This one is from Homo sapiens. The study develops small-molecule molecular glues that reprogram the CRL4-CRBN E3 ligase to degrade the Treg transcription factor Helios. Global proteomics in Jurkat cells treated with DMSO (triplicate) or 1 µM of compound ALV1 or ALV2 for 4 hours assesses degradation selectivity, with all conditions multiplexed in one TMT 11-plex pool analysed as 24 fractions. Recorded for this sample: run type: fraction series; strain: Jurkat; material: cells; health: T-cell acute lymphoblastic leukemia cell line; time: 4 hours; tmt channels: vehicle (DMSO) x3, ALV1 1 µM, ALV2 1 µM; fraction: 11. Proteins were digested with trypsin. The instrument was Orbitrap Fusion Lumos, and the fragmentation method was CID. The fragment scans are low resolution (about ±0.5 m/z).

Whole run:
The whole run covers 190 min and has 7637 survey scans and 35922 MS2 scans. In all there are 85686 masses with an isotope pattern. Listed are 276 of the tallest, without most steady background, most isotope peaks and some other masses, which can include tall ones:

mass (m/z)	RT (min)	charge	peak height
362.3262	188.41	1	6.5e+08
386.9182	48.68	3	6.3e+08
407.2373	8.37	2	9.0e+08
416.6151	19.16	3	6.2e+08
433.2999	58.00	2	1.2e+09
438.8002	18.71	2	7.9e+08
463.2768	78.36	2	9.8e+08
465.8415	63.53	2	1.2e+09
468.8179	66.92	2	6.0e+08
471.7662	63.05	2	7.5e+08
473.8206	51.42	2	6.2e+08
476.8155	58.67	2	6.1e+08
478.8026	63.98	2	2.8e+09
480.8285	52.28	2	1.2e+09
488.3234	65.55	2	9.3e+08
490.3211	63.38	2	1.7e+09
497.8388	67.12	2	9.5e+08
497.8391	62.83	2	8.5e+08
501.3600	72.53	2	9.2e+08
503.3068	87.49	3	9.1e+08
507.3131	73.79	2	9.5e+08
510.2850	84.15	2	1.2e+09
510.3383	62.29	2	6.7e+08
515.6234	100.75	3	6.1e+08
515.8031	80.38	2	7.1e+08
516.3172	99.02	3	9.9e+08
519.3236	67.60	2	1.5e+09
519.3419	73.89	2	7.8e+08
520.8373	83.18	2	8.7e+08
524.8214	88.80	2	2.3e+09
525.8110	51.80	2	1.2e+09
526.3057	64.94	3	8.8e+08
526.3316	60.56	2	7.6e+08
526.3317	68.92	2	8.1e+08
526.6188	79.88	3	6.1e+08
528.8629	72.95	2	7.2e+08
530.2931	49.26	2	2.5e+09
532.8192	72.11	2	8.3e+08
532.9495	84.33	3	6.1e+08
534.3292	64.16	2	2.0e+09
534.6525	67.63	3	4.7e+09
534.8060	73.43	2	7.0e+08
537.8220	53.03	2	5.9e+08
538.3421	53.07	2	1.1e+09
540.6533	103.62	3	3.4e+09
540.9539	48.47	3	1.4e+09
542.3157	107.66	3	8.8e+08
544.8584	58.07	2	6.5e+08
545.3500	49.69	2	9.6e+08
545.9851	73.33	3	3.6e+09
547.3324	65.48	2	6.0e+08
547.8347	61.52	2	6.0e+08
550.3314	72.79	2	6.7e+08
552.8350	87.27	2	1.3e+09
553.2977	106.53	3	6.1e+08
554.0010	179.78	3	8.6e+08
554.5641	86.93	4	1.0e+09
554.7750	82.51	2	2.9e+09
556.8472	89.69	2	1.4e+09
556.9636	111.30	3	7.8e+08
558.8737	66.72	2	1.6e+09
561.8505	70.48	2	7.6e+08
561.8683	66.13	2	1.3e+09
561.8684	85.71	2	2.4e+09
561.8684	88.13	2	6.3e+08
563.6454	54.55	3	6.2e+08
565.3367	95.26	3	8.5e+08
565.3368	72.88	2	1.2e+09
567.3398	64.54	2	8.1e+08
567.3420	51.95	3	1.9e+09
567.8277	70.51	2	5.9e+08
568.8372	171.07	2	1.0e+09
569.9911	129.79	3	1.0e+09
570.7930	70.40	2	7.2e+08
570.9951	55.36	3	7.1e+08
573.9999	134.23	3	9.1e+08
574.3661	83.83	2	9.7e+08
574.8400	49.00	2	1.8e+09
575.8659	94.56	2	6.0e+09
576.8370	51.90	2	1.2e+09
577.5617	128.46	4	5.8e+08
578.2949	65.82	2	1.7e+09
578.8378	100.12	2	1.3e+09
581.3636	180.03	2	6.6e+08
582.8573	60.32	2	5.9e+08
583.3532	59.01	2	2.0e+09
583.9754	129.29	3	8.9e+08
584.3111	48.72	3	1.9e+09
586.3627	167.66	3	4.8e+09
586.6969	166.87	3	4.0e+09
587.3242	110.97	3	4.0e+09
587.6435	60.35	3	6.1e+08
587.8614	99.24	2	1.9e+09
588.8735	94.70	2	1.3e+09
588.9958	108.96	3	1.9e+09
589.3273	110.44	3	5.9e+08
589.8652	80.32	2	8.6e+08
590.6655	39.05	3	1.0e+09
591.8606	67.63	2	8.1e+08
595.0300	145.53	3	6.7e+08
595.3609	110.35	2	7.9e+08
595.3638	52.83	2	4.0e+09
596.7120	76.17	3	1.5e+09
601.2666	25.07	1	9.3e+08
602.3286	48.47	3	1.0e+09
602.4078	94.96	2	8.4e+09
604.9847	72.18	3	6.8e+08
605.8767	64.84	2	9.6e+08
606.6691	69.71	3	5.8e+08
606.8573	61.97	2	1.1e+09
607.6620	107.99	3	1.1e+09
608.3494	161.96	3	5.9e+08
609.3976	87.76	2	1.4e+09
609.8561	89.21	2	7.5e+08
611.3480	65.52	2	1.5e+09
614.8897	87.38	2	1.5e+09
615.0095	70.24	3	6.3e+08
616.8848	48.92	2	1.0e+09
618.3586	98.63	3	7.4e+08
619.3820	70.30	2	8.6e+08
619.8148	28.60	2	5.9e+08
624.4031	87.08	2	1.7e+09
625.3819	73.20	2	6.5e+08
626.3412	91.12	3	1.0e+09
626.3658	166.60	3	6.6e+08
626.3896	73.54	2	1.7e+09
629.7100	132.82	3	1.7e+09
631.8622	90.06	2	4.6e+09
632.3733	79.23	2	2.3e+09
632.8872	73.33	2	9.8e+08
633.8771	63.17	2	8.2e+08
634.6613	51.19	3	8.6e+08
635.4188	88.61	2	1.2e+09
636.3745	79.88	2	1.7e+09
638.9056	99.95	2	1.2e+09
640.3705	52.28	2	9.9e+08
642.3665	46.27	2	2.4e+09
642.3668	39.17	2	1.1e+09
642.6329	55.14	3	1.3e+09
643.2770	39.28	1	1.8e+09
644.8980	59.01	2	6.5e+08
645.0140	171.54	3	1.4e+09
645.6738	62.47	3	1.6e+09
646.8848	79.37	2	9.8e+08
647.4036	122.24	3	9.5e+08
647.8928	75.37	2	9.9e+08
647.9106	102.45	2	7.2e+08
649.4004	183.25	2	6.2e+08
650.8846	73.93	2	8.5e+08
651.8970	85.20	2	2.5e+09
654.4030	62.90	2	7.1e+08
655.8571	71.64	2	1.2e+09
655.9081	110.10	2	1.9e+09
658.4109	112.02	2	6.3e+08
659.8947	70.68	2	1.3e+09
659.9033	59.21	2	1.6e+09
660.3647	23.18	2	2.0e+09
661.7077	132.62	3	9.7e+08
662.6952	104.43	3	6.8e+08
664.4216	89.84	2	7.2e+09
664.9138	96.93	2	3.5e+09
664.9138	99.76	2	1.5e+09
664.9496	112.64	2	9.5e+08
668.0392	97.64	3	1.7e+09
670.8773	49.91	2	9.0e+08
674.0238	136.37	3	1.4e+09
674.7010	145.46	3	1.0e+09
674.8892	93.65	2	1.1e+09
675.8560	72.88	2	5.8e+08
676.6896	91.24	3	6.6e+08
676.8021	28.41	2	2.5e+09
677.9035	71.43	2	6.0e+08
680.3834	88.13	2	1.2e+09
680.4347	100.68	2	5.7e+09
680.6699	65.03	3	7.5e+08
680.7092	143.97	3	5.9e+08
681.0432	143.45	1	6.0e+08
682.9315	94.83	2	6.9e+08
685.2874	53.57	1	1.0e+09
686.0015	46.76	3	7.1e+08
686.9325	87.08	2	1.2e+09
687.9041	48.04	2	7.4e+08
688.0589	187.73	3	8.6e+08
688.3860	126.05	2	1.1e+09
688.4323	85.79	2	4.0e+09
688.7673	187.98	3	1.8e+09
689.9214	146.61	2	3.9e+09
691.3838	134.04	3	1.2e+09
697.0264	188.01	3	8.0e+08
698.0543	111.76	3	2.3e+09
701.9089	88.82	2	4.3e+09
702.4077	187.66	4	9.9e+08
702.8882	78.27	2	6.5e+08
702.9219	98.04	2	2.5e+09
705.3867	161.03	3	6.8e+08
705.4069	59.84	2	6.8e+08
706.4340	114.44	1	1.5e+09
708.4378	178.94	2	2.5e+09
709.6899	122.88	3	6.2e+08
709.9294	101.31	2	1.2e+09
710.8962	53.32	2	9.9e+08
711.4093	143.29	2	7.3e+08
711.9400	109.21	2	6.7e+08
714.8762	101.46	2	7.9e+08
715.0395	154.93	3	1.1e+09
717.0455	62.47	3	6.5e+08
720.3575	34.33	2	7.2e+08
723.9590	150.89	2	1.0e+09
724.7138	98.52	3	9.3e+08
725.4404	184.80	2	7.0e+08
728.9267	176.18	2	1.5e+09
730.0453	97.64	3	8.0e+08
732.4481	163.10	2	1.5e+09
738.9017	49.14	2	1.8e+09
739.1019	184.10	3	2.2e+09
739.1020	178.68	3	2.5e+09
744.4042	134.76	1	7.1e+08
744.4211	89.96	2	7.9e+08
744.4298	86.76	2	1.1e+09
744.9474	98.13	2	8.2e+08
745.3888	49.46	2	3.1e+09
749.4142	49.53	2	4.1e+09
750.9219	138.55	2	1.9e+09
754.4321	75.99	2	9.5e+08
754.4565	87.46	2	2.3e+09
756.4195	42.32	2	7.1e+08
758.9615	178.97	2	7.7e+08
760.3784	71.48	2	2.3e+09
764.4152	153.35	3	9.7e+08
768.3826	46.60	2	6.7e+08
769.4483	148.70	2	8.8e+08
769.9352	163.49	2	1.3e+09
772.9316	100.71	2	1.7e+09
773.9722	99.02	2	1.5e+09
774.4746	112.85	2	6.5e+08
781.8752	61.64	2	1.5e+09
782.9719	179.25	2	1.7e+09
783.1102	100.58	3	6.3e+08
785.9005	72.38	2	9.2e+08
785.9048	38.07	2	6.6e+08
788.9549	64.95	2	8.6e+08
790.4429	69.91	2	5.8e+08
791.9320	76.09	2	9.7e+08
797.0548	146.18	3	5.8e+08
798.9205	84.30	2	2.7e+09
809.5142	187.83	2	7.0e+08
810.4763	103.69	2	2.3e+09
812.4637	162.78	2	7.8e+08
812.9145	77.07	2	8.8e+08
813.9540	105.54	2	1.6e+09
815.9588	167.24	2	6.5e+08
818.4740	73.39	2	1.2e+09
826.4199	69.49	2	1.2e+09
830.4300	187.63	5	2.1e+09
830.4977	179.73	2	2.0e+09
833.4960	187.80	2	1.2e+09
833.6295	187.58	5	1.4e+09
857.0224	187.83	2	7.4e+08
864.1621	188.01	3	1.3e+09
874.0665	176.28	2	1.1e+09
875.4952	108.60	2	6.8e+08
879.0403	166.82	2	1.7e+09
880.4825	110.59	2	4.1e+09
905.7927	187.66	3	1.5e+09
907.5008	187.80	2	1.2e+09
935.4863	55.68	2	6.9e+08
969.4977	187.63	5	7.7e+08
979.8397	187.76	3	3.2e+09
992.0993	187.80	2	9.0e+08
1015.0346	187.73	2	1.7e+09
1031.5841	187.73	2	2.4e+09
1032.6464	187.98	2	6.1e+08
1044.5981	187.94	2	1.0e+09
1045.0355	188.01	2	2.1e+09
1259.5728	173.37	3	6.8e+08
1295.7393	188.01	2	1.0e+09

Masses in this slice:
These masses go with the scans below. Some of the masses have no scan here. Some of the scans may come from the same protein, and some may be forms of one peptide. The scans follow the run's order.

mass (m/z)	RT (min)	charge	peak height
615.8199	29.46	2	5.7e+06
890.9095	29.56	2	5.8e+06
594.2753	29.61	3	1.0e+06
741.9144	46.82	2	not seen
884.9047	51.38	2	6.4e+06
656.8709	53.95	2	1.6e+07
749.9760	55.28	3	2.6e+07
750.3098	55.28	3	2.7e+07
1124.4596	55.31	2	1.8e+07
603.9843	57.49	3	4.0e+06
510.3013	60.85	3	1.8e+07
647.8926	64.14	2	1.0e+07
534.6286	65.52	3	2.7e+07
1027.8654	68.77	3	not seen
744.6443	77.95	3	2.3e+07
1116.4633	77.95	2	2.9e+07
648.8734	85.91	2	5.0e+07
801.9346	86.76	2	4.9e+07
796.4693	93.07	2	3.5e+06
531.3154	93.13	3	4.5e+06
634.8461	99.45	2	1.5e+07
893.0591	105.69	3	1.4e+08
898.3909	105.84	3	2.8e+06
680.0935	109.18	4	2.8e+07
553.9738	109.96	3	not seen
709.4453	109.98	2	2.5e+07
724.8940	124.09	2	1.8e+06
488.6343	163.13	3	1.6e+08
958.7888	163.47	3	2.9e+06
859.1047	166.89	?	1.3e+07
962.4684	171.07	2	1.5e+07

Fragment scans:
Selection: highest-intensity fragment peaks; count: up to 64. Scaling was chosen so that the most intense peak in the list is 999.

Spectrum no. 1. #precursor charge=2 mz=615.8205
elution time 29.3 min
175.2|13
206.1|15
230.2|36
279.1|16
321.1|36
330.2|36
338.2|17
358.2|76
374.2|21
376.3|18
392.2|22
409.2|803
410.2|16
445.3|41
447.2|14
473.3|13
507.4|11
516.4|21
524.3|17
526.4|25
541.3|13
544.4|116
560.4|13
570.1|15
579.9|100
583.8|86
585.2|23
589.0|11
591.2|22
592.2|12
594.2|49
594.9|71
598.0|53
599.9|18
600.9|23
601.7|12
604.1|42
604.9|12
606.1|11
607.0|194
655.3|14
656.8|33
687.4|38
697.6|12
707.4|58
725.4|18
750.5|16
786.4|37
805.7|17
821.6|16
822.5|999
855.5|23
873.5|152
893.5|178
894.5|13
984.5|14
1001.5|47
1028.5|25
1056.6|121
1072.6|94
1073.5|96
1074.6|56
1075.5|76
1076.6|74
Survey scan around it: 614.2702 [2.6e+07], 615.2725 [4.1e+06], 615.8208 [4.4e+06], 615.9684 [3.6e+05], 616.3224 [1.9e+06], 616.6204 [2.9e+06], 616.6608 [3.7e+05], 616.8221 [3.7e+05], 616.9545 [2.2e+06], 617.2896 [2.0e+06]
Candidate: (tmt)-QSVYDAYR
Probability: 99%
Could also be: none found
Protein: DNA-binding protein RFX5 (RFX5, P48382)
Interpreted peaks:
b(5)+: 822.5
y(3)+: 409.2
p-H2O++: 607.0
b(6)+: 893.5
y(7)+: 873.5
b(7)+: 1056.6
b(3)+: 544.4
b(1)+: 358.2
b(4)+: 707.4
b(2)+: 445.3
y(5)+: 687.4
y(6)+: 786.4
a(1)+: 330.2
y(2)-NH3+: 321.1
a(7)+: 1028.5
b(3)-H2O+: 526.4
y(7)-H2O+: 855.5
y(3)-NH3+: 392.2
a(3)+: 516.4
y(3)+ isotope: 410.2
b(6)+ isotope: 894.5
y(1)+: 175.2

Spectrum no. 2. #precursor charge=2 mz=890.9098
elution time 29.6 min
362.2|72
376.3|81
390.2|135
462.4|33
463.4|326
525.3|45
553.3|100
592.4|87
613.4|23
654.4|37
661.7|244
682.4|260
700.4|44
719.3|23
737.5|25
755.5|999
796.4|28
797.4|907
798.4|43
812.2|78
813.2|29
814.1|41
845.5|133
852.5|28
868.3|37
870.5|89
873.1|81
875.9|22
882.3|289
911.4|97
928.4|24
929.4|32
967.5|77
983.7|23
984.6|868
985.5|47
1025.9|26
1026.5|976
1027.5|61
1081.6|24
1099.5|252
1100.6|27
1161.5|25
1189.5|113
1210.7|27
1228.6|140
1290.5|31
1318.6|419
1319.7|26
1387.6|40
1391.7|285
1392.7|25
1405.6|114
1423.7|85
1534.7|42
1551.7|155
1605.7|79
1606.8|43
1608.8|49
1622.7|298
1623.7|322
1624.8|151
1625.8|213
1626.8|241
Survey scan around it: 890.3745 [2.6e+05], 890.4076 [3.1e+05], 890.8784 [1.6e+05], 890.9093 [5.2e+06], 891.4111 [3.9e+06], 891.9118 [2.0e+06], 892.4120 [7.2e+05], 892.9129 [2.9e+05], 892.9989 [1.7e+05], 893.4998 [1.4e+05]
Candidate: (tmt)-C(cam)YEDNDYESK(tmt)
Probability: 99%
Could also be: none found
Protein: Histone-lysine N-methyltransferase 2B (KMT2B, Q9UMN6)
Interpreted peaks:
y(4)+: 755.5
b(6)+: 1026.5
b(4)+: 797.4
y(6)+: 984.6
b(8)+: 1318.6
y(2)+: 463.4
p-H2O++: 882.3
y(9)+: 1391.7
b(3)+: 682.4
y(7)+: 1099.5
y(8)+: 1228.6
b(1)+: 390.2
b(9)+: 1405.6
b(7)+: 1189.5
b(2)+: 553.3
b(5)+: 911.4
y(5)+: 870.5
y(3)+: 592.4
y(1)+: 376.3
y(6)-NH3+: 967.5
a(1)+: 362.2
b(6)+ isotope: 1027.5
y(6)+ isotope: 985.5
a(2)+: 525.3
b(4)+ isotope: 798.4
b(9)-H2O+: 1387.6
a(3)+: 654.4
a(8)+: 1290.5
y(5)-H2O+: 852.5
y(7)+ isotope: 1100.6
y(8)-H2O+: 1210.7
b(8)+ isotope: 1319.7
y(4)-H2O+: 737.5
a(7)+: 1161.5
y(9)+ isotope: 1392.7
y(7)-H2O+: 1081.6

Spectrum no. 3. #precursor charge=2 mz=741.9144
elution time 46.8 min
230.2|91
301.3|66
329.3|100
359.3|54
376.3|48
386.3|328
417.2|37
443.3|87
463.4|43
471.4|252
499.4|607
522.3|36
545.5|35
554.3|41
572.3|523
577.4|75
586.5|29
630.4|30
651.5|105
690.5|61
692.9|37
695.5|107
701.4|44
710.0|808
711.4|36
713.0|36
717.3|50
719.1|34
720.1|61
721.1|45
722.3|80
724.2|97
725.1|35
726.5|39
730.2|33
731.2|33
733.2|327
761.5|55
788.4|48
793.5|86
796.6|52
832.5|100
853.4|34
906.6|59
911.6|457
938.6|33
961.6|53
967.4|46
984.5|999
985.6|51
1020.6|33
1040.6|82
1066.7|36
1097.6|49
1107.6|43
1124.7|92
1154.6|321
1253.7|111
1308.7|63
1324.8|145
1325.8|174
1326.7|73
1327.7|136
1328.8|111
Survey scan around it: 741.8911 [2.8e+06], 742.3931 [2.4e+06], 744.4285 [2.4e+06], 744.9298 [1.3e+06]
Candidate: (tmt)-EYEAALNSK(tmt)
Probability: 90%
Could also be: none found
Protein: Lamin-B1 (LMNB1, P20700)
Interpreted peaks:
p-H2O++: 733.2
b(3)+: 651.5
y(6)+: 832.5
y(8)+: 1124.7
b(5)+: 793.5
b(4)+: 722.3
y(3)+: 577.4
y(4)+: 690.5
b(6)+: 906.6
y(5)+: 761.5
y(7)+: 961.6
y(1)+: 376.3
y(2)+: 463.4
b(8)+: 1107.6
b(2)+: 522.3
b(7)+: 1020.6

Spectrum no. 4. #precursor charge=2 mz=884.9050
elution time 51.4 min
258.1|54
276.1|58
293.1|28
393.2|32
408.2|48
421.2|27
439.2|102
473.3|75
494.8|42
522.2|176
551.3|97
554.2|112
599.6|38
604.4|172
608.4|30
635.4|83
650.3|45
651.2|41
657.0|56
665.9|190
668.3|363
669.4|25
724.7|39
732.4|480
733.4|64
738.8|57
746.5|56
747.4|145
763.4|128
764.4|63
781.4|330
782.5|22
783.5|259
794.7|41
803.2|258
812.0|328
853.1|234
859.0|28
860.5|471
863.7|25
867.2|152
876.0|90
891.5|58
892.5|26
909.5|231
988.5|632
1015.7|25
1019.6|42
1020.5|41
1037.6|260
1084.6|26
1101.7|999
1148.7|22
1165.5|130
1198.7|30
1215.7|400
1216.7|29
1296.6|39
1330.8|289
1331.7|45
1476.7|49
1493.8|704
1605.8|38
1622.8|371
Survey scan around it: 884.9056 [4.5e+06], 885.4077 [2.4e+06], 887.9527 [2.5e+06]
Candidate: (tmt)-DQMQQQLNDYEQ
Probability: 99%
Could also be: none found
Protein: Lamin-B1 (LMNB1, P20700)
Interpreted peaks:
b(7)+: 1101.7
b(10)+: 1493.8
b(6)+: 988.5
b(4)+: 732.4
b(5)+: 860.5
b(8)+: 1215.7
b(11)+: 1622.8
y(5)+: 668.3
y(6)+: 781.4
b(9)+: 1330.8
y(8)+: 1037.6
y(7)+: 909.5
b(3)+: 604.4
y(9)+: 1165.5
y(6)-H2O+: 763.4
y(4)+: 554.2
y(3)+: 439.2
p-H2O++: 876.0
b(2)+: 473.3
b(4)+ isotope: 733.4
y(2)+: 276.1
y(7)-H2O+: 891.5
y(2)-H2O+: 258.1
b(10)-NH3+: 1476.7
y(5)-H2O+: 650.3
b(9)+ isotope: 1331.7
y(8)-H2O+: 1019.6
y(10)+: 1296.6
b(11)-NH3+: 1605.8
b(8)-NH3+: 1198.7
b(8)+ isotope: 1216.7
y(3)-H2O+: 421.2
b(7)-NH3+: 1084.6
y(5)+ isotope: 669.4
y(9)-NH3+: 1148.7
y(6)+ isotope: 782.5

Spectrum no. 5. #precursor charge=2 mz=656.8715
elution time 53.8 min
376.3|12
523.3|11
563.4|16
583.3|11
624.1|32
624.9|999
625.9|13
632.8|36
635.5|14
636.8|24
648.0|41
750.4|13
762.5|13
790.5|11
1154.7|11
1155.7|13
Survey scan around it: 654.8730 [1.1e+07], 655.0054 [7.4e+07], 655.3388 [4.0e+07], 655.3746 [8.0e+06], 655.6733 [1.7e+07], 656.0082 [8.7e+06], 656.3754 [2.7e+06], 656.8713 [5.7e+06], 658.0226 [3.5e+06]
Candidate: (tmt)-GFENIM(ox)K(tmt)
Probability: 90%
Could also be: none found
Protein: Transmembrane protein 214 (TMEM214, Q6NUQ4)
Interpreted peaks:
p-H2O++: 648.0
b(3)+: 563.4
y(1)+: 376.3
b(5)+: 790.5
y(2)+: 523.3

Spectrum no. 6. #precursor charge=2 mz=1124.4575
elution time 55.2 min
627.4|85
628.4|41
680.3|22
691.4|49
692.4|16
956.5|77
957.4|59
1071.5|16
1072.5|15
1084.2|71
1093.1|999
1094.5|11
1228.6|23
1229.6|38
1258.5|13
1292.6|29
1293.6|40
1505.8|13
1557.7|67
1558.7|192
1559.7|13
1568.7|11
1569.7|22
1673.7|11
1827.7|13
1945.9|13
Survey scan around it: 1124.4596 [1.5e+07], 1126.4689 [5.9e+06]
Candidate: (tmt)-QM(ox)ADGGWGEDFESC(cam)EER
Probability: 90%
Could also be: none found
Protein: Lanosterol synthase (LSS, P48449)
Interpreted peaks:
y(7)+: 956.5
y(13)+: 1557.7
y(7)+ isotope: 957.4
b(4)+: 691.4
b(10)+: 1292.6
y(5)+: 680.3
b(4)+ isotope: 692.4
b(12)+: 1568.7

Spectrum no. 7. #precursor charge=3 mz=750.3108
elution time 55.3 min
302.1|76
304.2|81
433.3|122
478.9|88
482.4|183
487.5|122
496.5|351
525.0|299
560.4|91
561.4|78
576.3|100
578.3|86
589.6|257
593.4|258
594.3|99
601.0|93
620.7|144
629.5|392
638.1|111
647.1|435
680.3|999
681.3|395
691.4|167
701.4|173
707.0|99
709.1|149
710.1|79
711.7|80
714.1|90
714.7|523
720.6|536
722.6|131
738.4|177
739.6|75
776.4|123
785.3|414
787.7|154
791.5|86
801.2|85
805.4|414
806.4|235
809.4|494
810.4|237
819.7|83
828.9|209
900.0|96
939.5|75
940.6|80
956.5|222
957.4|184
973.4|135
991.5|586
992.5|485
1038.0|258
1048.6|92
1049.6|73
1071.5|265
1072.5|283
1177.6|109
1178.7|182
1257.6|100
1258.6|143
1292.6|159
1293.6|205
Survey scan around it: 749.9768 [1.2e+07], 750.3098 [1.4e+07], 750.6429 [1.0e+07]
Candidate: (tmt)-QM(ox)ADGGWGEDFESC(cam)EER via the M+1 peak
Probability: 95%
Could also be: none found
Protein: Lanosterol synthase (LSS, P48449)
Interpreted peaks:
y(5)+: 680.3
b(7)+: 991.5
b(11)++: 720.6
y(6)+: 809.4
b(10)++: 647.1
b(12)++: 785.3
b(6)+: 805.4
y(5)+ isotope: 681.3
y(10)++: 629.5
b(7)++: 496.5
b(8)++: 525.0
y(8)+: 1071.5
y(4)+: 593.4
b(9)++: 589.6
y(6)+ isotope: 810.4
b(6)+ isotope: 806.4
y(7)+: 956.5
b(4)+: 691.4
b(10)+: 1292.6
y(11)++: 722.6
y(3)+: 433.3
b(10)-H2O++: 638.1
b(9)+: 1177.6
b(3)+: 576.3
y(10)+: 1257.6
y(4)+ isotope: 594.3
y(9)++: 601.0
b(8)+: 1048.6
y(7)++: 478.9
y(2)+: 304.2
y(7)-NH3+: 939.5
b(8)+ isotope: 1049.6

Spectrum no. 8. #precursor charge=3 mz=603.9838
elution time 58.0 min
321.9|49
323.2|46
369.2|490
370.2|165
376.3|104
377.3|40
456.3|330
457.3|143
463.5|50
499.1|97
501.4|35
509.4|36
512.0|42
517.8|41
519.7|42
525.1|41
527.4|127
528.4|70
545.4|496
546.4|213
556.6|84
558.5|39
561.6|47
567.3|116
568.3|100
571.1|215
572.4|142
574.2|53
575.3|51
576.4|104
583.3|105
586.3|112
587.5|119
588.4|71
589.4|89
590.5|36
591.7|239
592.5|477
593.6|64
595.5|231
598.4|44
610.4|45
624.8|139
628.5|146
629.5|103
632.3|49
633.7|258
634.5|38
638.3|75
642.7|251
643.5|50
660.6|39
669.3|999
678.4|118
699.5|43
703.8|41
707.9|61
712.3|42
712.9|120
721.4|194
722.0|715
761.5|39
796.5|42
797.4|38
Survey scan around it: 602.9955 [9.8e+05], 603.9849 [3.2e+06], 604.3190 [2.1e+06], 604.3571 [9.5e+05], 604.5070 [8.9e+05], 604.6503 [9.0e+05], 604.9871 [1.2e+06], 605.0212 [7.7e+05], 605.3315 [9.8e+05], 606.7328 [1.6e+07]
Candidate: (tmt)-MALPPQEDATASPPR
Probability: 99%
Could also be: none found
Protein: Serine/arginine repetitive matrix protein 2 (SRRM2, Q9UQ35)
Interpreted peaks:
b(3)+: 545.4
y(3)+: 369.2
y(4)+: 456.3
b(10)++: 642.7
b(3)+ isotope: 546.4
b(12)++ or b(5)-H2O+: 721.4
y(3)+ isotope: 370.2
y(6)+: 628.5
y(5)+: 527.4
b(7)++: 499.1
b(8)++: 556.6
y(7)+: 699.5

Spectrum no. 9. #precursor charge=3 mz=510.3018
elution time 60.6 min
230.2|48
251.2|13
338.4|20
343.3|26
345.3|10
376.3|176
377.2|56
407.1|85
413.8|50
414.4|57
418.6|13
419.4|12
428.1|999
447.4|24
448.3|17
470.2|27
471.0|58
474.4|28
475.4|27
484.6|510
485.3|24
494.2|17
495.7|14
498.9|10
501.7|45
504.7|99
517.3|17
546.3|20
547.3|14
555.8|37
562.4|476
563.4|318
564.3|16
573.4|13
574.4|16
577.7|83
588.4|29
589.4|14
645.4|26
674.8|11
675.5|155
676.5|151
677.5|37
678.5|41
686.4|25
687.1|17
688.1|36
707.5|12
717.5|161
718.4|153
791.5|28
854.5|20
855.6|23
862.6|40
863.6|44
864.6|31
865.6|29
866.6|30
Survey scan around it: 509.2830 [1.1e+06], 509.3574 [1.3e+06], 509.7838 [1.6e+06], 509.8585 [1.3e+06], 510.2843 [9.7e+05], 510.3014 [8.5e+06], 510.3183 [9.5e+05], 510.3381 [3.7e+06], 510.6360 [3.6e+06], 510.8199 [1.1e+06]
Candidate: (tmt)-STVAEHLWK(tmt)
Probability: 99%
Could also be: none found
Protein: Gamma-tubulin complex component 4 (TUBGCP4, Q9UGJ1)
Interpreted peaks:
b(6)++: 428.1
b(7)++: 484.6
y(2)+: 562.4
y(1)+: 376.3
b(5)+: 717.5
y(3)+: 675.5
p-H2O+++: 504.7
y(4)++: 407.1
b(8)++: 577.7
y(1)+ isotope: 377.2
b(4)+: 588.4
b(4)+ isotope: 589.4

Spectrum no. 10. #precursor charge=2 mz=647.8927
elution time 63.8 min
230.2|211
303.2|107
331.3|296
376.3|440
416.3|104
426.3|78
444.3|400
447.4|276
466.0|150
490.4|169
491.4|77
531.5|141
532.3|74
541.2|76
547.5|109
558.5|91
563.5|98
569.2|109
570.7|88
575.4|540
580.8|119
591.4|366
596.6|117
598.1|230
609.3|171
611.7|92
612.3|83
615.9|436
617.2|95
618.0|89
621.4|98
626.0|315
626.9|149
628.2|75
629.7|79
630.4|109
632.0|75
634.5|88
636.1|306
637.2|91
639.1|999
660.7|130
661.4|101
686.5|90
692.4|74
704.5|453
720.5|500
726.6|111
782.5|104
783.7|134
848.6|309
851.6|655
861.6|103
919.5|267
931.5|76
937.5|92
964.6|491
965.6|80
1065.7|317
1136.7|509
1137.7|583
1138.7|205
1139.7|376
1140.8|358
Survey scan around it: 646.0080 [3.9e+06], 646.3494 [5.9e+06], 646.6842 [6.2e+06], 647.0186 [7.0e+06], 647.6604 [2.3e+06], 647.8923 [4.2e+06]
Candidate: (tmt)-TLFEQAK(tmt)
Probability: 99%
Could also be: none found
Protein: Deformed epidermal autoregulatory factor 1 homolog (DEAF1, O75398)
Interpreted peaks:
p-H2O++: 639.1
y(5)+: 851.6
y(3)+: 575.4
b(4)+: 720.5
y(6)+: 964.6
y(4)+: 704.5
y(1)+: 376.3
b(2)+: 444.3
b(3)+: 591.4
b(5)+: 848.6
b(1)+: 331.3
y(2)+: 447.4
b(6)+: 919.5
a(1)+: 303.2
a(2)+: 416.3
a(3)+: 563.5
y(3)-NH3+: 558.5
y(4)-H2O+: 686.5
y(6)+ isotope: 965.6
a(4)+: 692.4

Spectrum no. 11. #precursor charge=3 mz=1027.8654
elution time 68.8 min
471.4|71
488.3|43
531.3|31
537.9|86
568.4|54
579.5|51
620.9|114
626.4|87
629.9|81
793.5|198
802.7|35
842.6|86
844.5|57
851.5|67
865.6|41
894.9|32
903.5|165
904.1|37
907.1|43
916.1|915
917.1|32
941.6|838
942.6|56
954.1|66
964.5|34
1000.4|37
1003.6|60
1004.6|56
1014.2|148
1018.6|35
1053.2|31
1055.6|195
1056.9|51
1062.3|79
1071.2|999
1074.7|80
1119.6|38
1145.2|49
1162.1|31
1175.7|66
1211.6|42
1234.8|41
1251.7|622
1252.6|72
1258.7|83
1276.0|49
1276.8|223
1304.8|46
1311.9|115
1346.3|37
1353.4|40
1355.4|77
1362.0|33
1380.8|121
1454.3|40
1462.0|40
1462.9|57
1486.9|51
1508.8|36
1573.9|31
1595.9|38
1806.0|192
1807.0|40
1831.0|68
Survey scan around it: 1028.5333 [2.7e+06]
Candidate: (tmt)-HGGSPQPLATTPLSQEPVNPPSEASPTR
Probability: 99%
Could also be: none found
Protein: Serine/arginine repetitive matrix protein 2 (SRRM2, Q9UQ35)
Interpreted peaks:
b(19)++: 1071.2
b(16)++: 916.1
y(9)+: 941.6
y(12)+: 1251.7
b(11)+: 1276.8
b(6)+: 793.5
y(10)+: 1055.6
y(17)+: 1806.0
y(17)++: 903.5
b(18)++: 1014.2
y(13)+: 1380.8
b(24)++: 1311.9
y(12)++: 626.4
b(15)-H2O++: 842.6
b(9)++: 537.9
b(11)-H2O+: 1258.7
b(11)-H2O++: 629.9
b(9)+: 1074.7
b(25)++: 1355.4
y(12)+ isotope: 1252.6
y(9)++: 471.4
b(16)+: 1831.0
b(15)++: 851.5
b(10)+: 1175.7
y(18)++: 954.1
b(8)+: 1003.6
y(8)+: 844.5
y(9)+ isotope: 942.6
b(4)+: 568.4
b(13)+: 1486.9
y(22)++: 1145.2
b(16)-H2O++: 907.1
y(12)-NH3+: 1234.8
y(17)+ isotope: 1807.0
b(27)++: 1454.3
b(20)++: 1119.6
y(15)+: 1595.9
b(25)-H2O++: 1346.3
y(14)+: 1508.8
b(17)++: 964.5
b(14)+: 1573.9
y(5)+: 531.3

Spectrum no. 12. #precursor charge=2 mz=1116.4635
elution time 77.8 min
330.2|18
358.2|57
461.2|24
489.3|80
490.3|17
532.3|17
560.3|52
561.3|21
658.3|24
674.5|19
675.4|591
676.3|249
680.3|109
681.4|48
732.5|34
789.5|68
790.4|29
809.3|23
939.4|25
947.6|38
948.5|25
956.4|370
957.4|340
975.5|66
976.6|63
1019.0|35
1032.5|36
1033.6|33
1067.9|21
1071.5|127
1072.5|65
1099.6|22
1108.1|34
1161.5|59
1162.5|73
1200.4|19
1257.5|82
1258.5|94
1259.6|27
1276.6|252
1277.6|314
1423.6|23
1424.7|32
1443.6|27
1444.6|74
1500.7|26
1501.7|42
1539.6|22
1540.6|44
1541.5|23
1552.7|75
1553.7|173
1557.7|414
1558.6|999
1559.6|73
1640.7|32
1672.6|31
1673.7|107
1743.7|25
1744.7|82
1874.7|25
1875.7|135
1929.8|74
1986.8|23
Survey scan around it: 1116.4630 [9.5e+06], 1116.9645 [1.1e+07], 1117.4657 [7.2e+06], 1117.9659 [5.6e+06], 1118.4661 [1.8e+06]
Relative to scan 6, this peptide measures about 15.99 Da lighter. The peaks in common include scan 6's y(5)+, y(7)+ and y(13)+. Moved by the same mass: that scan's b(4)+ to 675.4, b(10)+ to 1276.6, b(12)+ to 1552.7.
Candidate: (tmt)-QMADGGWGEDFESC(cam)EER
Probability: 99%
Could also be: none found
Protein: Lanosterol synthase (LSS, P48449)
Interpreted peaks:
b(4)+: 675.4
y(13)+: 1557.7
y(7)+: 956.4
b(10)+: 1276.6
b(4)+ isotope: 676.3
y(8)+: 1071.5
y(5)+: 680.3
b(10)-H2O+: 1258.5
y(10)+: 1257.5
b(2)+: 489.3
b(12)+: 1552.7
b(6)+: 789.5
b(7)+: 975.5
y(8)+ isotope: 1072.5
b(9)+: 1161.5
b(1)+: 358.2
b(3)+: 560.3
y(5)+ isotope: 681.4
y(13)-NH3+: 1540.6
a(7)+: 947.6
b(8)+: 1032.5
b(5)+: 732.5
y(14)+: 1672.6
b(6)+ isotope: 790.4
y(11)+: 1443.6
y(12)+: 1500.7
y(16)+: 1874.7
y(15)+: 1743.7
y(7)-NH3+: 939.4
b(4)-NH3+: 658.3
a(2)+: 461.2
y(13)-NH3+ isotope: 1541.5
b(11)+: 1423.6
y(6)+: 809.3
y(13)-H2O+: 1539.6
b(3)+ isotope: 561.3
y(9)+: 1200.4
a(1)+: 330.2
b(2)+ isotope: 490.3
a(3)+: 532.3

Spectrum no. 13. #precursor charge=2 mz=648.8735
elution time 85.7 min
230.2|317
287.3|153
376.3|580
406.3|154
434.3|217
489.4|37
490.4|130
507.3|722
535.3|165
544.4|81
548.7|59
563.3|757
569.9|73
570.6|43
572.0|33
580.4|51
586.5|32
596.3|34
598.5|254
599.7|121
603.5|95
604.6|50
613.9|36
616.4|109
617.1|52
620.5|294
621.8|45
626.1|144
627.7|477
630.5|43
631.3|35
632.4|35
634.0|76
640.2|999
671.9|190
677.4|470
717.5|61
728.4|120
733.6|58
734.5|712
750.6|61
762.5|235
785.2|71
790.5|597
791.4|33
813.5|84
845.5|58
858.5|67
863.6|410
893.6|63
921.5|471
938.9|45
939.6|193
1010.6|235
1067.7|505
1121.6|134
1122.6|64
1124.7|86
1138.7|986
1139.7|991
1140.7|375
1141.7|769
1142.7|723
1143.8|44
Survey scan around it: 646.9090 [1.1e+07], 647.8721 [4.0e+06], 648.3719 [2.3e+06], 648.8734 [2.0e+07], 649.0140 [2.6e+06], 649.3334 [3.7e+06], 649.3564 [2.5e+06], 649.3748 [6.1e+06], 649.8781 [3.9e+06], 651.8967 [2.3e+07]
Against scan 5, this peptide measures about 16.00 Da lighter. Shared peaks include scan 5's b(3)+, b(5)+ and y(1)+. Moved by the same mass: scan 5's y(2)+ to 507.3.
Candidate: (tmt)-GFENIMK(tmt)
Probability: 99%
Could also be: none found
Protein: Transmembrane protein 214 (TMEM214, Q6NUQ4)
Interpreted peaks:
p-H2O++: 640.2
b(3)+: 563.3
y(2)+: 507.3
y(4)+: 734.5
b(5)+: 790.5
y(1)+: 376.3
b(6)+: 921.5
b(4)+: 677.4
y(5)+: 863.6
y(3)+: 620.5
y(6)+: 1010.6
a(5)+: 762.5
b(2)+: 434.3
a(3)+: 535.3
a(2)+: 406.3
b(1)+: 287.3
y(2)-NH3+: 490.4
y(3)-NH3+: 603.5
y(4)-NH3+: 717.5
y(5)-H2O+: 845.5
y(2)-H2O+: 489.4
b(5)+ isotope: 791.4

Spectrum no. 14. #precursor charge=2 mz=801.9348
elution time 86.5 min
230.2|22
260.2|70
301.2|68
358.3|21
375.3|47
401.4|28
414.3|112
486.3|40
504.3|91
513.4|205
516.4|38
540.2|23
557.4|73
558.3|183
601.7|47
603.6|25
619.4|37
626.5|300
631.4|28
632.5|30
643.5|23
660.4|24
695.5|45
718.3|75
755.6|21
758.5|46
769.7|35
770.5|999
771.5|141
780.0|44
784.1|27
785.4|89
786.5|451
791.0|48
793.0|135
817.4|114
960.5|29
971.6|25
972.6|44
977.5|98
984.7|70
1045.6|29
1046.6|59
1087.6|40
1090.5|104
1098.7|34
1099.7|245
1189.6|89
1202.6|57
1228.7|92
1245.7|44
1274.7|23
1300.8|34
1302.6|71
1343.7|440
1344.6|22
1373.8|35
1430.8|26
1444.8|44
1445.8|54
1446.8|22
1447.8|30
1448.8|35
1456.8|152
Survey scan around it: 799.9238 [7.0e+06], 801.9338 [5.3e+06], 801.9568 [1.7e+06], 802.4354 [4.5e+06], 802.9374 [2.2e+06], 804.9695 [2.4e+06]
Candidate: no reliable match

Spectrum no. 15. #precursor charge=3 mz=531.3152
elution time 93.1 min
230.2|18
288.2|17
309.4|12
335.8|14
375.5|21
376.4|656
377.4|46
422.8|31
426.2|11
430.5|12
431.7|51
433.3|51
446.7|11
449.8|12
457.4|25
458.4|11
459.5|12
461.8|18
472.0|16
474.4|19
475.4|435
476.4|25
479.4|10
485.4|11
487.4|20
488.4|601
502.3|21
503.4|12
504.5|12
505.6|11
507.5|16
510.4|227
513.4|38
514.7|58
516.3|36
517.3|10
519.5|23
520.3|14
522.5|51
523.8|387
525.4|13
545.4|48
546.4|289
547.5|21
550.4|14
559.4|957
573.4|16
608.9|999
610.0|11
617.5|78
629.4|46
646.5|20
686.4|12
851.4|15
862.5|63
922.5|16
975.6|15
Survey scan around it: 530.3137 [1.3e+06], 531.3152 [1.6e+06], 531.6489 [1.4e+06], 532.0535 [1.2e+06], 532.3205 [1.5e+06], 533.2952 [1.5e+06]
Candidate: (tmt)-DTVTSELAAVK(tmt)
Probability: 99%
Could also be: none found
Protein: Mitogen-activated protein kinase kinase kinase kinase 2 (MAP4K2, Q12851)
Interpreted peaks:
b(10)++: 608.9
b(9)++: 559.4
y(1)+: 376.4
b(7)++: 488.4
y(2)+: 475.4
b(8)++: 523.8
y(3)+: 546.4
y(4)+: 617.5
b(6)+: 862.5
b(6)++: 431.7
b(3)+: 545.4
y(1)+ isotope: 377.4
b(6)-H2O++: 422.8
y(2)-H2O+: 457.4
y(2)+ isotope: 476.4
y(3)+ isotope: 547.5

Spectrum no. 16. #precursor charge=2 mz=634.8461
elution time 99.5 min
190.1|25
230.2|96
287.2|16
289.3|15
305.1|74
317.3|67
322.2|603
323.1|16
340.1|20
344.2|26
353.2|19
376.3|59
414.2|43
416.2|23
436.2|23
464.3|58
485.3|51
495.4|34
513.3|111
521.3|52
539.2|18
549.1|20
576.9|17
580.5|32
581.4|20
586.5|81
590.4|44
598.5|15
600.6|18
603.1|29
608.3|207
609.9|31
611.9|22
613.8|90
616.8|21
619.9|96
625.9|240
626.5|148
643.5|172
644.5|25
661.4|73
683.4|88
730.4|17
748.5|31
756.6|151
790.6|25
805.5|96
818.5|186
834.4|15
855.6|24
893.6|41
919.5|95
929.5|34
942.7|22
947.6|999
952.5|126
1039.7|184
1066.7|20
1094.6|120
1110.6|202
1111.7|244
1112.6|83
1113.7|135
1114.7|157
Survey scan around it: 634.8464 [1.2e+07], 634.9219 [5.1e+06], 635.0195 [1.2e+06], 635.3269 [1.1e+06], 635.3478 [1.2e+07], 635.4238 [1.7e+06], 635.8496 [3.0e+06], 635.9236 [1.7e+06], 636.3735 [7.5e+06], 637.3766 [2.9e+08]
Candidate: (tmt)-SFGSPLEFR
Probability: 99%
Could also be: none found
Protein: Serine/arginine repetitive matrix protein 2 (SRRM2, Q9UQ35)
Interpreted peaks:
b(7)+: 947.6
y(2)+: 322.2
p-H2O++: 625.9
b(4)+: 608.3
b(6)+: 818.5
y(5)-H2O+: 643.5
y(8)+: 952.5
b(8)+: 1094.6
y(7)+: 805.5
a(7)+: 919.5
y(2)-NH3+: 305.1
y(5)+: 661.4
b(1)+: 317.3
b(2)+: 464.3
b(3)+: 521.3
b(4)-H2O+: 590.4
b(7)-H2O+: 929.5
y(6)+: 748.5
a(6)+: 790.6
a(2)+: 436.2
a(8)+: 1066.7
y(6)-H2O+: 730.4
a(1)+: 289.3

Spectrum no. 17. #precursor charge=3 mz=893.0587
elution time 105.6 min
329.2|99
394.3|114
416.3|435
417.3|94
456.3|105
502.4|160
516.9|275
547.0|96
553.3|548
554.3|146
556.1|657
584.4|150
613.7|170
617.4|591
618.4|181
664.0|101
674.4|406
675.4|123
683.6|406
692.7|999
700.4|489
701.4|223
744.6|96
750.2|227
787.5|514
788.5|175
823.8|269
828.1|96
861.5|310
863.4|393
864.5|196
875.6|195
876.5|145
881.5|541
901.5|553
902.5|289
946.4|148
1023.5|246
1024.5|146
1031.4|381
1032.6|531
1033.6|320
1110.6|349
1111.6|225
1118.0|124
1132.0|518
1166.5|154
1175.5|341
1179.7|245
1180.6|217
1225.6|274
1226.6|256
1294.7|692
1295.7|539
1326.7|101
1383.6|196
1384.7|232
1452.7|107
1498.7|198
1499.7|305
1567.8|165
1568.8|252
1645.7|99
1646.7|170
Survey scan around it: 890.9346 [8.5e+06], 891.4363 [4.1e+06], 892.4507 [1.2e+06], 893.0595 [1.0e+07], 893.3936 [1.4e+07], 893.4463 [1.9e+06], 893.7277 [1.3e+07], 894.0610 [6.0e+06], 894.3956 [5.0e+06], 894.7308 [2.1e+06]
Candidate: (tmt)-NSADGLNMFDGTDSC(cam)YFHSGPR
Probability: 99%
Could also be: none found
Protein: 1,4-alpha-glucan-branching enzyme (GBE1, Q04446)
Interpreted peaks:
y(12)++: 692.7
b(10)+: 1294.7
b(4)+: 617.4
b(7)+: 901.5
y(5)+: 553.3
b(10)+ isotope: 1295.7
b(8)+: 1032.6
b(6)+: 787.5
y(6)+: 700.4
y(4)+: 416.3
b(5)+: 674.4
y(7)+: 863.4
y(18)++: 1031.4
y(9)+: 1110.6
b(8)+ isotope: 1033.6
b(7)+ isotope: 902.5
b(8)++: 516.9
y(10)+: 1225.6
y(14)++: 823.8
y(10)+ isotope: 1226.6
y(8)+: 1023.5
b(9)+: 1179.7
y(13)++: 750.2
y(9)+ isotope: 1111.6
y(6)+ isotope: 701.4
b(9)+ isotope: 1180.6
y(13)+: 1498.7
y(7)+ isotope: 864.5
y(12)+: 1383.6
b(4)+ isotope: 618.4
b(6)+ isotope: 788.5
b(13)+: 1567.8
b(3)+: 502.4
y(5)+ isotope: 554.3
y(8)+ isotope: 1024.5
b(5)+ isotope: 675.4
b(6)++: 394.3
b(12)+: 1452.7
y(11)+: 1326.7
y(11)++: 664.0
y(3)+: 329.2
y(14)+: 1645.7
b(14)++: 828.1
y(4)+ isotope: 417.3

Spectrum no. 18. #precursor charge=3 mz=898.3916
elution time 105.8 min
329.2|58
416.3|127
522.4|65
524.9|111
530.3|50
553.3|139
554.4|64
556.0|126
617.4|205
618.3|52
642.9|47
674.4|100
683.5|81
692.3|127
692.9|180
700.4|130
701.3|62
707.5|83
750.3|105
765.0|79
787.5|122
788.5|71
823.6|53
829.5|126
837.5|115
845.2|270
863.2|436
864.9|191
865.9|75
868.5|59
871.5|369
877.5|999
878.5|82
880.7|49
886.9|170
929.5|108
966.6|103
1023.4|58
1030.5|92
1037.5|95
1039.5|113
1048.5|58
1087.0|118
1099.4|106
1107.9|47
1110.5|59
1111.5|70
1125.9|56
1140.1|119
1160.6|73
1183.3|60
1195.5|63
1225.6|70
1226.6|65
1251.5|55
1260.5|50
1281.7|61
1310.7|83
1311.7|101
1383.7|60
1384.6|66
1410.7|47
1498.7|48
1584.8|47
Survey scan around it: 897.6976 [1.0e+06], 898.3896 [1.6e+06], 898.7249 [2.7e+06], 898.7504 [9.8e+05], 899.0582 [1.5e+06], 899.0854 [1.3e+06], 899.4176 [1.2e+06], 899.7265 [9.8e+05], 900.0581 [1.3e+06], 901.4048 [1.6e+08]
Compared with scan 17, the neutral mass is about 16.00 Da heavier. The peaks in common include scan 17's y(6)+, y(8)+, y(9)+, y(10)+, y(12)+, y(12)++, y(13)+ and y(14)++. Moved by the same mass, divided by the ion's charge: that scan's b(8)+ to 1048.5, b(8)++ to 524.9, b(9)+ to 1195.5, b(10)+ to 1310.7.
Candidate: (tmt)-NSADGLNM(ox)FDGTDSC(cam)YFHSGPR
Probability: 99%
Could also be: none found
Protein: 1,4-alpha-glucan-branching enzyme (GBE1, Q04446)
Interpreted peaks:
b(4)+: 617.4
y(5)+: 553.3
y(6)+: 700.4
y(4)+: 416.3
y(12)++: 692.3
y(9)++: 556.0
b(6)+: 787.5
b(8)++: 524.9
b(5)+: 674.4
b(10)+: 1310.7
y(12)-H2O++: 683.5
b(6)+ isotope: 788.5
y(10)+: 1225.6
y(10)+ isotope: 1226.6
y(5)+ isotope: 554.4
b(9)+: 1195.5
y(6)+ isotope: 701.3
b(19)++: 1183.3
y(12)+: 1383.7
y(9)+: 1110.5
y(8)+: 1023.4
b(8)+: 1048.5
y(3)+: 329.2
y(14)++: 823.6
b(4)+ isotope: 618.3
y(13)+: 1498.7

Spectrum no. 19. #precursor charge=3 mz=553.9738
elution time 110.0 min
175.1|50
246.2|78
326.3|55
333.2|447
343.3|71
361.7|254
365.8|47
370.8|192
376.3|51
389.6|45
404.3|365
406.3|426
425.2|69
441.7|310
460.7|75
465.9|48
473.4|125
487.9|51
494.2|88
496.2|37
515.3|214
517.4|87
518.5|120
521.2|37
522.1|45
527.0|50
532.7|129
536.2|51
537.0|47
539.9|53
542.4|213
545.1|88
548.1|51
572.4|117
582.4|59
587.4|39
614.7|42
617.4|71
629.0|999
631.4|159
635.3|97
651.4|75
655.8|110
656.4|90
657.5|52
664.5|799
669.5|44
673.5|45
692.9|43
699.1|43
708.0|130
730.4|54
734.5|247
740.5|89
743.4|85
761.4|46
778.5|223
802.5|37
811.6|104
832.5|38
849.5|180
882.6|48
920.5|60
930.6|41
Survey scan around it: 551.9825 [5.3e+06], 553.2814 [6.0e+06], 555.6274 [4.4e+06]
Candidate: (tmt)-IPAASAAAM(ox)NLASAR
Probability: 99%
Could also be: none found
Protein: Serine/arginine repetitive matrix protein 2 (SRRM2, Q9UQ35)
Interpreted peaks:
b(11)++: 629.0
b(12)++: 664.5
y(3)+: 333.2
b(7)++: 406.3
y(4)+: 404.3
b(8)++: 441.7
b(14)-H2O++: 734.5
y(7)+: 778.5
b(9)++: 515.3
b(6)++: 370.8
y(8)+: 849.5
y(6)+: 631.4
b(13)++: 708.0
b(10)++: 572.4
b(7)+: 811.6
b(6)+: 740.5
y(5)+: 517.4
b(14)++: 743.4
y(2)+: 246.2
b(5)-H2O+: 651.4
y(9)++: 460.7
b(1)+: 343.3
y(8)++: 425.2
y(9)+: 920.5
b(4)+: 582.4
y(11)++: 539.9
y(1)+: 175.1
b(8)+: 882.6
y(7)-NH3+: 761.4
b(5)+: 669.5
y(8)-NH3+: 832.5
y(10)++: 496.2

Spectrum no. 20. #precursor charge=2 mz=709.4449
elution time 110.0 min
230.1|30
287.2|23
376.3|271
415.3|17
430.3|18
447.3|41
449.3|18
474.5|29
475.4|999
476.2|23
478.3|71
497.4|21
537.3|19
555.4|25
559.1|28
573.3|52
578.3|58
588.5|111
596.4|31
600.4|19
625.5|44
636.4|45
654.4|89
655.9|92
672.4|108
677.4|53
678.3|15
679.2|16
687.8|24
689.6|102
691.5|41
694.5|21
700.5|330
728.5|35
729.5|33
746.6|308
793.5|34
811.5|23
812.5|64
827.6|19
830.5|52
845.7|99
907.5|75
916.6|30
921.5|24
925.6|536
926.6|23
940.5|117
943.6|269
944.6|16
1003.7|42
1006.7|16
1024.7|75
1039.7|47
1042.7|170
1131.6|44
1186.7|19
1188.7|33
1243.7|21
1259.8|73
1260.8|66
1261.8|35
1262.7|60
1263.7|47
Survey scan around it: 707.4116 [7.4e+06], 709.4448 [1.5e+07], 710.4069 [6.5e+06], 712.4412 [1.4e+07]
Candidate: TTVISAVGTIVK(tmt)
Probability: 99%
Could also be: none found
Protein: SAP30-binding protein (SAP30BP, Q9UHR5)
Interpreted peaks:
y(2)+: 475.4
b(10)-H2O+: 925.6
p-H2O++: 700.5
y(5)+: 746.6
y(1)+: 376.3
b(10)+: 943.6
b(11)+: 1042.7
y(3)+: 588.5
b(7)+: 672.4
y(4)+: 689.6
y(6)+: 845.7
b(7)-H2O+: 654.4
b(11)-H2O+: 1024.7
b(9)-H2O+: 812.5
b(9)+: 830.5
b(6)+: 573.3
y(8)+: 1003.7
y(5)-H2O+: 728.5
y(7)+: 916.6
a(5)+: 474.5
y(9)++: 559.1
b(6)-H2O+: 555.4
y(2)+ isotope: 476.2
b(10)-H2O+ isotope: 926.6
y(6)-H2O+: 827.6
b(4)+: 415.3
b(10)+ isotope: 944.6

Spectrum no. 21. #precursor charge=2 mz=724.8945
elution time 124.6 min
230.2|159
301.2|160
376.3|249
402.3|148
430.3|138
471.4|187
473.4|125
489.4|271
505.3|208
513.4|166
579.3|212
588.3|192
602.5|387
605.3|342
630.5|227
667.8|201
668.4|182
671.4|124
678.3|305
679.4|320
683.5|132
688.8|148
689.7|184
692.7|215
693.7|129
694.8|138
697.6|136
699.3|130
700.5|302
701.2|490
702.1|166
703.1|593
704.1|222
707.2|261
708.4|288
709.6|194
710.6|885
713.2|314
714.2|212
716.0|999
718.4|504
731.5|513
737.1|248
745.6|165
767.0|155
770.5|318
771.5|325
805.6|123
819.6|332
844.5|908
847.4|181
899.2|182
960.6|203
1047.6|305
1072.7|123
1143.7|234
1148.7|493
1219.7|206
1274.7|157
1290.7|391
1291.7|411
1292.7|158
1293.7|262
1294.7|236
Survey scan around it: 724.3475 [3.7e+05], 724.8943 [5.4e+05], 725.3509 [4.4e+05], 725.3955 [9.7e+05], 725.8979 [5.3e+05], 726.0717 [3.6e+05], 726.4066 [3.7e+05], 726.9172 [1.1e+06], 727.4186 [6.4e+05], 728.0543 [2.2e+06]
Candidate: (tmt)-ATSLELPMAMR
Probability: 99%
Could also be: none found
Protein: Histone-lysine N-methyltransferase 2B (KMT2B, Q9UMN6)
Interpreted peaks:
p-H2O++: 716.0
b(6)+: 844.5
b(5)+: 731.5
y(6)+: 718.4
y(10)+: 1148.7
b(4)+: 602.5
y(5)+: 605.3
y(9)+: 1047.6
b(3)+: 489.4
b(9)+: 1143.7
y(8)+: 960.6
y(5)-NH3+: 588.3
b(3)-H2O+: 471.4
y(7)+: 847.4
b(1)+: 301.2
b(10)+: 1274.7
b(2)+: 402.3
b(8)+: 1072.7

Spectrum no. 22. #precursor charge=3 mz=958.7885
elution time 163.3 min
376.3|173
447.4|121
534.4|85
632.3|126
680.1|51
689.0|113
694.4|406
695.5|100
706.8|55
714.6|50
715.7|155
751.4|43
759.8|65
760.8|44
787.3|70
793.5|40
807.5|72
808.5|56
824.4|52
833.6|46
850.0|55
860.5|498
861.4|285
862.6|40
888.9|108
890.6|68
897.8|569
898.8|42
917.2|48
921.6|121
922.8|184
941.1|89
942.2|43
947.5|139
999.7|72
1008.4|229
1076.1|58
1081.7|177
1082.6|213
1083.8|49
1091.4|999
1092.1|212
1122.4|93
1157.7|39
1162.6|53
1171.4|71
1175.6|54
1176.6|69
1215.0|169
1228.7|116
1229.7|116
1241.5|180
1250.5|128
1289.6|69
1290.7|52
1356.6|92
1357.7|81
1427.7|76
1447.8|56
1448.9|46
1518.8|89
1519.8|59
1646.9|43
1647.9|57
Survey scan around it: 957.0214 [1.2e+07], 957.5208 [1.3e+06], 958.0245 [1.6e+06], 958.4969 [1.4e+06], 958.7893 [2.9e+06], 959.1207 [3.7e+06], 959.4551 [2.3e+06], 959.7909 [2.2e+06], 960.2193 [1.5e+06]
Candidate: (tmt)-EC(cam)LPMPSMNSAAQFC(cam)NIC(cam)SAK(tmt)
Probability: 99%
Could also be: none found
Protein: Vacuolar protein sorting-associated protein 41 homolog (VPS41, P49754)
Interpreted peaks:
b(17)++: 1091.4
b(14)++: 897.8
b(5)+: 860.5
y(4)+: 694.4
b(5)+ isotope: 861.4
y(16)++: 1008.4
y(7)+: 1081.7
y(1)+: 376.3
b(19)++: 1215.0
b(3)+: 632.3
y(6)+: 921.6
y(2)+: 447.4
y(8)+: 1228.7
b(10)++: 689.0
y(4)+ isotope: 695.5
y(18)++: 1122.4
y(9)+: 1356.6
b(12)+: 1518.8
y(3)+: 534.4
y(9)+ isotope: 1357.7
y(10)+: 1427.7
y(5)+: 807.5
b(9)+: 1289.6
b(12)++: 759.8
b(12)+ isotope: 1519.8
b(11)+: 1447.8
b(8)+: 1175.6
b(9)+ isotope: 1290.7
y(10)++: 714.6
b(11)+ isotope: 1448.9
b(13)+: 1646.9
y(12)++: 793.5

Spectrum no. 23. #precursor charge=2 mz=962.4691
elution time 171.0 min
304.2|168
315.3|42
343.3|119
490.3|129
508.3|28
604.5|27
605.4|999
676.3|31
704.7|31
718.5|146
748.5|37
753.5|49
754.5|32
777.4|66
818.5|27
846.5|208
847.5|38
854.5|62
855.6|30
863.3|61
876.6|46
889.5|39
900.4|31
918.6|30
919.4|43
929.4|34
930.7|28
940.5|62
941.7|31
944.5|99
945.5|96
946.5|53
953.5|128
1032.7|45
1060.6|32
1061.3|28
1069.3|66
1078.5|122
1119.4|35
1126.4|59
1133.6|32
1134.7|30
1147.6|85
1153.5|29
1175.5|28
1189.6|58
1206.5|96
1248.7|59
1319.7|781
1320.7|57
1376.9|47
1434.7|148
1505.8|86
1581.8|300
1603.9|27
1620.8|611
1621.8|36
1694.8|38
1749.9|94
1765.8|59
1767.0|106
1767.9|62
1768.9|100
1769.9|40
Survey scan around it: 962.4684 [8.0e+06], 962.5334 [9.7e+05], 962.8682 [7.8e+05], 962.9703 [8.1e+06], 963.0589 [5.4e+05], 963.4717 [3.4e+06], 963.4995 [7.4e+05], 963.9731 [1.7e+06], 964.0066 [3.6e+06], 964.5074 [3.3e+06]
Candidate: (tmt)-IFDLQDWTQEDER
Probability: 99%
Could also be: none found
Protein: Succinate--CoA ligase [ADP-forming] subunit beta, mitochondrial (SUCLA2, Q9P2R7)
Interpreted peaks:
b(3)+: 605.4
y(10)+: 1319.7
b(11)+: 1620.8
y(12)+: 1581.8
b(5)+: 846.5
y(2)+: 304.2
y(11)+: 1434.7
b(4)+: 718.5
b(2)+: 490.3
p-H2O++: 953.5
y(8)+: 1078.5
b(1)+: 343.3
b(6)-NH3+: 944.5
y(9)+: 1206.5
b(12)+: 1749.9
b(10)+: 1505.8
b(7)+: 1147.6
y(6)+: 777.4
b(8)+: 1248.7
y(10)+ isotope: 1320.7
b(9)+: 1376.9
a(1)+: 315.3
b(5)+ isotope: 847.5
b(11)+ isotope: 1621.8
y(8)-H2O+: 1060.6
y(5)+: 676.3
b(11)-NH3+: 1603.9
a(5)+: 818.5

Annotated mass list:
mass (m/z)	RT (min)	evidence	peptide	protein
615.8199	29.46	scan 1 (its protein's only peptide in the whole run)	(tmt)-QSVYDAYR	RFX5 (rests on one peptide)
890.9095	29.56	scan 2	(tmt)-C(cam)YEDNDYESK(tmt)	KMT2B
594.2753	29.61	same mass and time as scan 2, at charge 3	(tmt)-C(cam)YEDNDYESK(tmt)	KMT2B
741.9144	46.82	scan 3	(tmt)-EYEAALNSK(tmt)	LMNB1
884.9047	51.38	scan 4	(tmt)-DQMQQQLNDYEQ	LMNB1
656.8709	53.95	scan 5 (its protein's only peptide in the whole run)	(tmt)-GFENIM(ox)K(tmt)	TMEM214 (rests on one peptide)
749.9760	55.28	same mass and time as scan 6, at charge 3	(tmt)-QM(ox)ADGGWGEDFESC(cam)EER	LSS
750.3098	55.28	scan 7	(tmt)-QM(ox)ADGGWGEDFESC(cam)EER via the M+1 peak	LSS
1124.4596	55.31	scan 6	(tmt)-QM(ox)ADGGWGEDFESC(cam)EER	LSS
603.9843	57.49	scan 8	(tmt)-MALPPQEDATASPPR	SRRM2
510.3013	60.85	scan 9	(tmt)-STVAEHLWK(tmt)	TUBGCP4
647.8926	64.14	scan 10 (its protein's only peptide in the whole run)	(tmt)-TLFEQAK(tmt)	DEAF1 (rests on one peptide)
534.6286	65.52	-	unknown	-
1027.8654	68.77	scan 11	(tmt)-HGGSPQPLATTPLSQEPVNPPSEASPTR	SRRM2
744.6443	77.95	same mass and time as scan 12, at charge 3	(tmt)-QMADGGWGEDFESC(cam)EER	LSS
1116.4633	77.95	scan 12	(tmt)-QMADGGWGEDFESC(cam)EER	LSS
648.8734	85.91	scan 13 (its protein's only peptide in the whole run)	(tmt)-GFENIMK(tmt)	TMEM214 (rests on one peptide)
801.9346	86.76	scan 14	unknown	-
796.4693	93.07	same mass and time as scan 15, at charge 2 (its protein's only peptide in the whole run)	(tmt)-DTVTSELAAVK(tmt)	MAP4K2 (rests on one peptide)
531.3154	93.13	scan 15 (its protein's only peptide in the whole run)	(tmt)-DTVTSELAAVK(tmt)	MAP4K2 (rests on one peptide)
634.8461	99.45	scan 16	(tmt)-SFGSPLEFR	SRRM2
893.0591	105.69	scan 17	(tmt)-NSADGLNMFDGTDSC(cam)YFHSGPR	GBE1
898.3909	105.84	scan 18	(tmt)-NSADGLNM(ox)FDGTDSC(cam)YFHSGPR	GBE1
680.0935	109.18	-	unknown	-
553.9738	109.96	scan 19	(tmt)-IPAASAAAM(ox)NLASAR	SRRM2
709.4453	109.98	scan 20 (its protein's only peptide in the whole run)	TTVISAVGTIVK(tmt)	SAP30BP (rests on one peptide)
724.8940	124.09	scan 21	(tmt)-ATSLELPMAMR	KMT2B
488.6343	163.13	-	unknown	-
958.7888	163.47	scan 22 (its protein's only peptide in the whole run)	(tmt)-EC(cam)LPMPSMNSAAQFC(cam)NIC(cam)SAK(tmt)	VPS41 (rests on one peptide)
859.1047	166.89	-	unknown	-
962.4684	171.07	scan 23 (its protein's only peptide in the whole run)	(tmt)-IFDLQDWTQEDER	SUCLA2 (rests on one peptide)

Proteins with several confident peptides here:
- Scans 2 and 21: 2 peptides of Histone-lysine N-methyltransferase 2B (KMT2B, Q9UMN6). These scans cover residues 1344-1353 and 2555-2565 of its 2715 residues.
- Scans 3 and 4: 2 peptides of Lamin-B1 (LMNB1, P20700). These scans cover residues 137-145 and 351-362 of its 586 residues.
- Scans 8, 11, 16 and 19: 4 peptides of Serine/arginine repetitive matrix protein 2 (SRRM2, Q9UQ35). These scans cover residues 374-401, 1168-1182, 1326-1334 and 2232-2246 of its 2752 residues.